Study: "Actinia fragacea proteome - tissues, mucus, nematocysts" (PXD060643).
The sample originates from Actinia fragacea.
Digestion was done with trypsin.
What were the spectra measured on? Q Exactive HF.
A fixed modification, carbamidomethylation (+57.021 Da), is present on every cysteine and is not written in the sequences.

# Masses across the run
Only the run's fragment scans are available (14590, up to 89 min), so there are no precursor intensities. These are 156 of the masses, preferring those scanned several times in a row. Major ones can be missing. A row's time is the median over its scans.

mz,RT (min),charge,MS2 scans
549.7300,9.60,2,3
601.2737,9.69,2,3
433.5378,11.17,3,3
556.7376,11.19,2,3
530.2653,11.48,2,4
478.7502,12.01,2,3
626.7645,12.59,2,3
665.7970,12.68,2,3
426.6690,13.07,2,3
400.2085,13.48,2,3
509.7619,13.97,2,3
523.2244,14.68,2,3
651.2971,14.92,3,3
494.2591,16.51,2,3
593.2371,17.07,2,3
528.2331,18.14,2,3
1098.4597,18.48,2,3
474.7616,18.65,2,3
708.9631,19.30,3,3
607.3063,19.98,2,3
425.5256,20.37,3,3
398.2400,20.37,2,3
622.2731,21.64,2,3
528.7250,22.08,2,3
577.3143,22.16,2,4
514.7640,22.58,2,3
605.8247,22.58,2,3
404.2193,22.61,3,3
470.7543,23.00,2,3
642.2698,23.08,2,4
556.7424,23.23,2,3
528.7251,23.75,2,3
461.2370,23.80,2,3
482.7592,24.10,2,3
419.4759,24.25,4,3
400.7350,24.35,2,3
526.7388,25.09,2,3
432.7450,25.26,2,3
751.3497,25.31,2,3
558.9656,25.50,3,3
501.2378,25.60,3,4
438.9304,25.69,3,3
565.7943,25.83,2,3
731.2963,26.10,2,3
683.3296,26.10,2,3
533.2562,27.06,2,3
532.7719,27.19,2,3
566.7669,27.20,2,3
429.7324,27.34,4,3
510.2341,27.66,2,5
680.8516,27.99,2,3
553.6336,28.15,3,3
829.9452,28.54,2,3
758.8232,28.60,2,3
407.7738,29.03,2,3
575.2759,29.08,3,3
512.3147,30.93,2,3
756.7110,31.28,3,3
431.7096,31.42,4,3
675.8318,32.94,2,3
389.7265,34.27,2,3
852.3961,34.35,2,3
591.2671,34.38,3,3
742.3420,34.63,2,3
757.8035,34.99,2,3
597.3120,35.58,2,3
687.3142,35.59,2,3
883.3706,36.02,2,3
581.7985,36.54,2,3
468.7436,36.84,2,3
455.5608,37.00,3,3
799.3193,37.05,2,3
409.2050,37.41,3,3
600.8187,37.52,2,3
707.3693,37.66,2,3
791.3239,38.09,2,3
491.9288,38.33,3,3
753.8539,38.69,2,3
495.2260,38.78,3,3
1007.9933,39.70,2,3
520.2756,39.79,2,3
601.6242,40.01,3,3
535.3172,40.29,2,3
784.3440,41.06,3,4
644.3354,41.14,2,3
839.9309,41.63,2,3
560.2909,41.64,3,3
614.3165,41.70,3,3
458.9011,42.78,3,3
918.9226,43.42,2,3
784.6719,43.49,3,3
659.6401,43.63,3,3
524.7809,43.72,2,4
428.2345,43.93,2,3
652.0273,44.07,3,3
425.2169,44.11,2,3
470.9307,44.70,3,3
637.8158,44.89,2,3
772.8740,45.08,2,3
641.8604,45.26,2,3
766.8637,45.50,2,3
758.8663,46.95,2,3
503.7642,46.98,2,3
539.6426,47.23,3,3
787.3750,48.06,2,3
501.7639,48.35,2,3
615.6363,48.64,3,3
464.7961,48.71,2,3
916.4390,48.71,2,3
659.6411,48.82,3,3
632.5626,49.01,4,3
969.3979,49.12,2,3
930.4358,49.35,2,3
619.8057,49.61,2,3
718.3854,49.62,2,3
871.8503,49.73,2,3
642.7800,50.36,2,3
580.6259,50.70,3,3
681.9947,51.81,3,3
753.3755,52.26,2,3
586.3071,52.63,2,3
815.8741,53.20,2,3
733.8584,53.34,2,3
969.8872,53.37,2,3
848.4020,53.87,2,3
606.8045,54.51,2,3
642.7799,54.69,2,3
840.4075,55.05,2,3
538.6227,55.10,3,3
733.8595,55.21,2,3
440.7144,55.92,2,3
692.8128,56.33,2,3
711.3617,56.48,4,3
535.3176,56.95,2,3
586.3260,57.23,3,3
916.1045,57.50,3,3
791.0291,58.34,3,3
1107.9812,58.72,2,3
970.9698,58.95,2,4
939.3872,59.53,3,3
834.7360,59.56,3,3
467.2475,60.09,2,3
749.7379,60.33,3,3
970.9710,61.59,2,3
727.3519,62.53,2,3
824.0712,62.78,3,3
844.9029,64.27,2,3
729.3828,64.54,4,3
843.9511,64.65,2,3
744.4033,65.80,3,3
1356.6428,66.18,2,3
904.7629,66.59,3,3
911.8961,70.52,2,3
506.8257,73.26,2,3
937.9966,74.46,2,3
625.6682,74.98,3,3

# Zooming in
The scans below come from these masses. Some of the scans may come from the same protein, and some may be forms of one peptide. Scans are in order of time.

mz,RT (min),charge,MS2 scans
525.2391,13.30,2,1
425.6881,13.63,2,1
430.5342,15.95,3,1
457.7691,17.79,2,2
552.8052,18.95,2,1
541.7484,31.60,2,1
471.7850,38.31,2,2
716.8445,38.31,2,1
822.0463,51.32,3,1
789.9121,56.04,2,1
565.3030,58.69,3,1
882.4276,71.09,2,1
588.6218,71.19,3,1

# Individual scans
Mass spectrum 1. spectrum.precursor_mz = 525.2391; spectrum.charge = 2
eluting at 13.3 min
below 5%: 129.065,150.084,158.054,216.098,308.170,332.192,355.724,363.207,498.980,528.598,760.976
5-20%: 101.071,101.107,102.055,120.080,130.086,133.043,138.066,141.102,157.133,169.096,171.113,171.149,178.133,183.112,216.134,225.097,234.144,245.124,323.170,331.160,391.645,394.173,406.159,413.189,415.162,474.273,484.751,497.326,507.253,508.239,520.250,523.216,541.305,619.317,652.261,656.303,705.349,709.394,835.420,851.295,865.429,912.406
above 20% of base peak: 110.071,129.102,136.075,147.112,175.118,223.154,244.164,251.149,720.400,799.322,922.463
Peak annotations: {"immonium H": 110.071, "y1-H2O": 129.102, "a2": 223.154, "y6": 799.322, "y1": 147.112, "b2": 251.149, "y1-NH3": 130.086, "y3": 394.173, "y7": 912.406, "immonium E": 102.055, "immonium C(cam)": 133.043, "y4": 523.216, "y2": 234.144, "immonium F": 120.080, "b5": 656.303, "int. FEE": 406.159, "y5": 652.261, "immonium K": 101.107, "y2-H2O": 216.134}
Top hit: HIFEECSK - almost certain

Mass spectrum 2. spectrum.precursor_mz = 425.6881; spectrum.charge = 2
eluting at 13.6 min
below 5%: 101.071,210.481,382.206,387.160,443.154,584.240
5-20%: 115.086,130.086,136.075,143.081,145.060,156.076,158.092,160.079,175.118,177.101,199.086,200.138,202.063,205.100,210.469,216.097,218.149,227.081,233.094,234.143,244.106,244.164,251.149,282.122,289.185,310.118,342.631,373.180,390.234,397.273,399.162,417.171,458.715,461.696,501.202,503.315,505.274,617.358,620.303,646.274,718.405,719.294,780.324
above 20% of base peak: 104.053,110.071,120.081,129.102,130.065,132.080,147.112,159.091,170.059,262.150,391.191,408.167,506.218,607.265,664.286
Peak annotations: {"immonium W": 159.091, "y6": 664.286, "y2": 262.150, "y3": 391.191, "y5": 607.265, "y4": 506.218, "y1": 175.118, "y6-H2O": 646.274, "precursor-NH3++": 417.171, "y1-NH3": 158.092, "b2": 244.106, "y3-H2O": 373.180}
Top hit: WGTDESR - almost certain

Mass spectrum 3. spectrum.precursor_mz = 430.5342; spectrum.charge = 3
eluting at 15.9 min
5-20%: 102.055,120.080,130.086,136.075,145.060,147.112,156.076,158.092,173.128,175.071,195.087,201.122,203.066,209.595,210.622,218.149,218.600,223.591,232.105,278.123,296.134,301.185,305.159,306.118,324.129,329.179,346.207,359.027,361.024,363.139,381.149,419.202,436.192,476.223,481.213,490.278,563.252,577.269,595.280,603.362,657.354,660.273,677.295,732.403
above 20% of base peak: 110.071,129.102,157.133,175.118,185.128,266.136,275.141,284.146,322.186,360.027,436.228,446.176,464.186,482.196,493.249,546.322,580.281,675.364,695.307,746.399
Peak annotations: {"y5": 580.281, "y4": 493.249, "y6": 695.307, "b5-H2O": 464.186, "y3": 436.228, "b5": 482.196, "y1": 175.118, "y2": 322.186, "immonium H": 110.071, "y6-H2O": 677.295, "immonium F": 120.080, "b4-H2O": 363.139, "b6-H2O": 577.269, "b3-H2O": 306.118, "y2-NH3": 305.159, "b3": 324.129, "a1": 102.055, "y3-NH3": 419.202, "b6": 595.280, "b4": 381.149, "int. GH": 195.087, "y4-NH3": 476.223, "y1-NH3": 158.092, "int. DS-CO": 175.071, "y5-NH3": 563.252, "int. DS": 203.066, "int. SG": 145.060, "a3": 296.134}
Top hit: EGHGTIDSGNFR - almost certain

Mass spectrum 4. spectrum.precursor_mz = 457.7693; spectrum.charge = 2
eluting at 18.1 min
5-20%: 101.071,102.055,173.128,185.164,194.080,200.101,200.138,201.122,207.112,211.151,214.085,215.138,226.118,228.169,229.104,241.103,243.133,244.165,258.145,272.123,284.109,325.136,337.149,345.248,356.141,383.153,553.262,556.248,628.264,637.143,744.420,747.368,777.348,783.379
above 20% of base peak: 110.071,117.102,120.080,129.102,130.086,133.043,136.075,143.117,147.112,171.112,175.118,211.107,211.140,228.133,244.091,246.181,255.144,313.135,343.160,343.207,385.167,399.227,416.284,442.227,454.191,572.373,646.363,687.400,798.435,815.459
Peak annotations: {"y7": 687.400, "y1-H2O": 129.102, "b2": 228.133, "y1": 147.112, "y8": 815.459, "y2": 246.181, "b3": 343.160, "y6": 572.373, "y4": 416.284, "y1-NH3": 130.086, "y8-NH3": 798.435, "y8-H2O++": 399.227, "b2-NH3": 211.107, "y3": 345.248, "immonium Q": 101.071, "a2": 200.138, "b6-NH3": 553.262, "b4-NH3": 383.153, "int. DGV": 272.123, "y2-H2O": 228.169}
Top hit: VQDGVAVVK - almost certain

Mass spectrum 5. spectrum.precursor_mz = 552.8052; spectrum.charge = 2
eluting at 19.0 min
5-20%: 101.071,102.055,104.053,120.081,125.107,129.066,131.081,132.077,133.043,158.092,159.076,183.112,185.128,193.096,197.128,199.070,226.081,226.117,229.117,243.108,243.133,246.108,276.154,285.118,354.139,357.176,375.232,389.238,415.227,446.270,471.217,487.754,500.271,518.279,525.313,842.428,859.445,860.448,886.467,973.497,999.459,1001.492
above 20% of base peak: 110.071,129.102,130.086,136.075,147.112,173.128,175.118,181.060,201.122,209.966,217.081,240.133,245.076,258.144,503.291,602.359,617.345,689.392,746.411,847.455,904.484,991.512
Peak annotations: {"y8": 746.411, "y5": 503.291, "a2": 173.128, "y10": 904.484, "y11": 991.512, "b2": 201.122, "y6": 602.359, "y1": 175.118, "b3": 258.144, "y7": 689.392, "y9": 847.455, "b3-H2O": 240.133, "int. GT": 159.076, "int. GA-CO": 101.071, "y11-H2O": 973.497, "y4": 446.270, "y1-NH3": 158.092, "int. GT-CO": 131.081, "b2-H2O": 183.112, "y10-H2O": 886.467, "y3": 375.232, "y9-H2O++": 415.227, "int. SGT": 246.108, "int. GA": 129.066}
Top hit: LSGTGSVGATVR - almost certain

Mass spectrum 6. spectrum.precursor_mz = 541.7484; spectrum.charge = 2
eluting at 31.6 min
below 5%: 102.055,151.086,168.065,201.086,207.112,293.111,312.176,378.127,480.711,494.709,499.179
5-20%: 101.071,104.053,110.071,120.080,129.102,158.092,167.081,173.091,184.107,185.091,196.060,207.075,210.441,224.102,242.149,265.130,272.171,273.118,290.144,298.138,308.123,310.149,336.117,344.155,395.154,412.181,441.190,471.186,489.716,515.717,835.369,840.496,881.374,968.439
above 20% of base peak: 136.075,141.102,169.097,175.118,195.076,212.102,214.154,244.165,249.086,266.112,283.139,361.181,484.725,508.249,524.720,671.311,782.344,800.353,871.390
Peak annotations: {"y6": 800.353, "y4": 508.249, "y7": 871.390, "y5": 671.311, "y1": 175.118, "immonium Y": 136.075, "b2": 212.102, "b3-NH3": 266.112, "y6-H2O": 782.344, "y3": 361.181, "b2-NH3": 195.076, "y8++": 484.725, "int. PA": 169.097, "int. PA-CO": 141.102, "b3": 283.139, "a2": 184.107, "int. PAE": 298.138, "immonium F": 120.080, "b3-H2O": 265.130, "y2": 290.144, "b4-NH3": 395.154, "b4": 412.181, "int. AE-CO": 173.091, "y1-NH3": 158.092, "y8": 968.439, "y2-NH3": 273.118, "y3-NH3": 344.155, "int. AE": 201.086, "immonium E": 102.055, "int. EY": 293.111}
Top hit: NPAEYFADR - almost certain

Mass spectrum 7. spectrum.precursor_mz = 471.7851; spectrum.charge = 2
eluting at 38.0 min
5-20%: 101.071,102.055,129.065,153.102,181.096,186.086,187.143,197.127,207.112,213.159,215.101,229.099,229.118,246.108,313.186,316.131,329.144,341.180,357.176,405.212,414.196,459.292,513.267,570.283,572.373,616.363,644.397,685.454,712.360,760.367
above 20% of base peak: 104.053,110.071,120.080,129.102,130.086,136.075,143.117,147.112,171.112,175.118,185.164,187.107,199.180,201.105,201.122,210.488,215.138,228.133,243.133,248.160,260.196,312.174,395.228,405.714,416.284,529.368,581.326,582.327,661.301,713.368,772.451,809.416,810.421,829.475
Peak annotations: {"y9": 829.475, "y1-H2O": 129.102, "y1": 147.112, "y8": 772.451, "y1-NH3": 130.086, "y5": 529.368, "y2": 260.196, "a2": 143.117, "b2": 171.112, "y4": 416.284, "b3": 228.133, "int. GADI": 357.176, "y6": 644.397, "b2-H2O": 153.102, "int. GGA": 186.086, "b5": 414.196}
Top hit: LGGADIGVLK - almost certain

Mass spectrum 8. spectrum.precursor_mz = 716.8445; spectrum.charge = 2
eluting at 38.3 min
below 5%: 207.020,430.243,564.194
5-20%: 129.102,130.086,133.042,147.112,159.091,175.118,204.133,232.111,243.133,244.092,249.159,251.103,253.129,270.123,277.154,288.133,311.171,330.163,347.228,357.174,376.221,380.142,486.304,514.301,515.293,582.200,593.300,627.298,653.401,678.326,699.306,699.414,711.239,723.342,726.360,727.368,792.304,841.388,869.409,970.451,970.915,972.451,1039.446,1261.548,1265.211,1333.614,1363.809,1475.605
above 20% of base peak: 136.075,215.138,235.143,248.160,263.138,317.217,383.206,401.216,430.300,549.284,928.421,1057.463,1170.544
Peak annotations: {"a2": 235.143, "b2": 263.138, "immonium Y": 136.075, "y8": 928.421, "y9": 1057.463, "y10": 1170.544, "y2": 248.160, "y5": 549.284, "int. IE-CO": 215.138, "int. YI-CO": 249.159, "y6": 678.326, "y7": 841.388, "int. IE": 243.133, "y1-H2O": 129.102, "y9-H2O": 1039.446, "y3": 347.228, "int. ESY": 380.142, "y1": 147.112, "y11": 1333.614, "int. YI": 277.154, "y1-NH3": 130.086, "b3": 376.221, "int. SY": 251.103, "int. IES": 330.163}
Top hit: VYIESYESDVTK - almost certain

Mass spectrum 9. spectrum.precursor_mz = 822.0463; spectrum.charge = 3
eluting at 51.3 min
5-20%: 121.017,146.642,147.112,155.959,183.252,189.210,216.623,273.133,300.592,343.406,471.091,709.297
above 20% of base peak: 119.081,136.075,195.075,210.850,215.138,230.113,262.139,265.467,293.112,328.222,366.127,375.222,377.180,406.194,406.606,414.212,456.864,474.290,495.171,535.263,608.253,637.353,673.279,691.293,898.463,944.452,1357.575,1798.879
Peak annotations: {"b2": 230.113, "immonium Y": 136.075, "y2": 262.139, "y3": 375.222, "y12": 1357.575, "y5": 637.353, "y4": 474.290, "y7": 898.463, "y1": 147.112}
Top hit: TQIGDHVIDQGDDGDNFYVIDK - highly likely

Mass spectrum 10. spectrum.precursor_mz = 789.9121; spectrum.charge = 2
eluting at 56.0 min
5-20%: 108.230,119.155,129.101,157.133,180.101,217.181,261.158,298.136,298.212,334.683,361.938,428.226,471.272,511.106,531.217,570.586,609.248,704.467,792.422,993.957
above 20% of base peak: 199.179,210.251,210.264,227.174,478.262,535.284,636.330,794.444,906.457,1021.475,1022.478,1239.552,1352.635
Peak annotations: {"a2": 199.179, "b2": 227.174, "y6": 636.330, "y12": 1239.552, "y9": 906.457, "y13": 1352.635, "y4": 478.262, "y5": 535.284, "y8": 792.422, "y1-H2O": 129.101}
Top hit: LLLDSMNGVTGPYAK - almost certain

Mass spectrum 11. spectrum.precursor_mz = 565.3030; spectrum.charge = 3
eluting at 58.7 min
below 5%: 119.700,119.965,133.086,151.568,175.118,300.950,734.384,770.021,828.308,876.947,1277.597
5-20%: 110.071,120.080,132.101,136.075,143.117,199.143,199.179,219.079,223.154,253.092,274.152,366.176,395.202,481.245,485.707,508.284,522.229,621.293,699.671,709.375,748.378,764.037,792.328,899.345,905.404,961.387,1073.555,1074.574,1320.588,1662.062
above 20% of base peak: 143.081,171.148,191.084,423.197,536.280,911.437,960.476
Peak annotations: {"y8": 960.476, "a2": 171.148, "int. GIDH": 423.197, "y4": 522.229, "y5": 621.293, "int. IDH": 366.176, "y9": 1073.555, "b2": 199.143, "immonium H": 110.071, "y13++": 748.378, "y1": 175.118, "y6": 734.384}
Top hit: VVGIDHIPELVEMSR - almost certain

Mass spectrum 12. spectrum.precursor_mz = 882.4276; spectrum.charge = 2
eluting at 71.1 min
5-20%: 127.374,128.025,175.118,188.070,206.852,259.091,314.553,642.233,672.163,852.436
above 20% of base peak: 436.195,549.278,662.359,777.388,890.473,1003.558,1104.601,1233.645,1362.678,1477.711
Peak annotations: {"y6": 777.388, "y7": 890.473, "y9": 1104.601, "y8": 1003.558, "y5": 662.359, "y12": 1477.711, "y4": 549.278, "y10": 1233.645, "y3": 436.195, "y11": 1362.678, "b7-H2O": 642.233, "y1": 175.118, "int. EE": 259.091}
Top hit: GAGTDEETLIDILCTR - almost certain

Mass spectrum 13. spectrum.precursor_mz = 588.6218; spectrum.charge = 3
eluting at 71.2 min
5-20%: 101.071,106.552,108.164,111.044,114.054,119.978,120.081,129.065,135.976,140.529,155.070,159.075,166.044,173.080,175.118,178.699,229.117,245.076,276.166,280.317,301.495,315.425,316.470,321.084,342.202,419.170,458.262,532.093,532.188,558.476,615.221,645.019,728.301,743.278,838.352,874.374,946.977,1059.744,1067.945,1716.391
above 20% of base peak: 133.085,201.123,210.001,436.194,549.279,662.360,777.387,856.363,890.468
Same neutral mass as scan 12, at another charge and at about the same time. The peaks in common include scan 12's y1, y3, y4, y5, y6 and y7.
Peak annotations: {"y6": 777.387, "y4": 549.279, "y5": 662.360, "y3": 436.194, "y7": 890.468, "int. ID-CO": 201.123, "b9-H2O": 856.363, "b8-H2O": 743.278, "int. ID": 229.117, "b2": 129.065, "a2": 101.071, "y1": 175.118, "y3-NH3": 419.170, "b9": 874.374, "y2": 276.166, "int. DE": 245.076, "int. LID": 342.202, "int. GT": 159.075}
Top hit: GAGTDEETLIDILCTR - almost certain

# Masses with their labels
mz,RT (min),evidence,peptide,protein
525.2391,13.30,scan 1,HIFEECSK,von Willebrand factor A domain-containing protein 7-like (A0A6P8IX66)
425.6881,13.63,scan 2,WGTDESR,Annexin (A0A6P8JAL5)
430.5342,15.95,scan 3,EGHGTIDSGNFR,Myosin-2 essential light chain-like (A0A6P8J4P7)
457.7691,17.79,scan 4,VQDGVAVVK,"Trifunctional enzyme subunit alpha, mitochondrial (A0A6P8ITU5)"
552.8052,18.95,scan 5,LSGTGSVGATVR,"phosphoglucomutase (alpha-D-glucose-1,6-bisphosphate-dependent) (A0A6P8J8R7)"
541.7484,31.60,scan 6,NPAEYFADR,Annexin (A0A6P8JAL5)
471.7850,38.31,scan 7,LGGADIGVLK,"Trifunctional enzyme subunit alpha, mitochondrial (A0A6P8ITU5)"
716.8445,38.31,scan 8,VYIESYESDVTK,"phosphoglucomutase (alpha-D-glucose-1,6-bisphosphate-dependent) (A0A6P8J8R7)"
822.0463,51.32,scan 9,TQIGDHVIDQGDDGDNFYVIDK,cAMP-dependent protein kinase type II regulatory subunit (A0A6P8IVX7)
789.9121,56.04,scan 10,LLLDSMNGVTGPYAK,"phosphoglucomutase (alpha-D-glucose-1,6-bisphosphate-dependent) (A0A6P8J8R7)"
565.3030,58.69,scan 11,VVGIDHIPELVEMSR,Protein-L-isoaspartate(D-aspartate) O-methyltransferase (A0A6P8HIQ0)
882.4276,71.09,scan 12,GAGTDEETLIDILCTR,Annexin (A0A6P8JAL5)
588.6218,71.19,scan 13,GAGTDEETLIDILCTR,Annexin (A0A6P8JAL5)

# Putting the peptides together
- Scans 2, 6, 12 and 13: 3 peptides of Annexin (LOC116308481, A0A6P8JAL5, Actinia tenebrosa). These scans cover residues 314-329, 399-405 and 458-466 of its 531 residues.
- Scans 4 and 7: 2 peptides of Trifunctional enzyme subunit alpha, mitochondrial (LOC116304116, A0A6P8ITU5, Actinia tenebrosa). These scans cover residues 53-61 and 622-631 of its 772 residues.
- Scans 5, 8 and 10: 3 peptides of phosphoglucomutase (alpha-D-glucose-1,6-bisphosphate-dependent) (LOC116307973, A0A6P8J8R7, Actinia tenebrosa). These scans cover residues 220-234 and 508-531 of its 566 residues.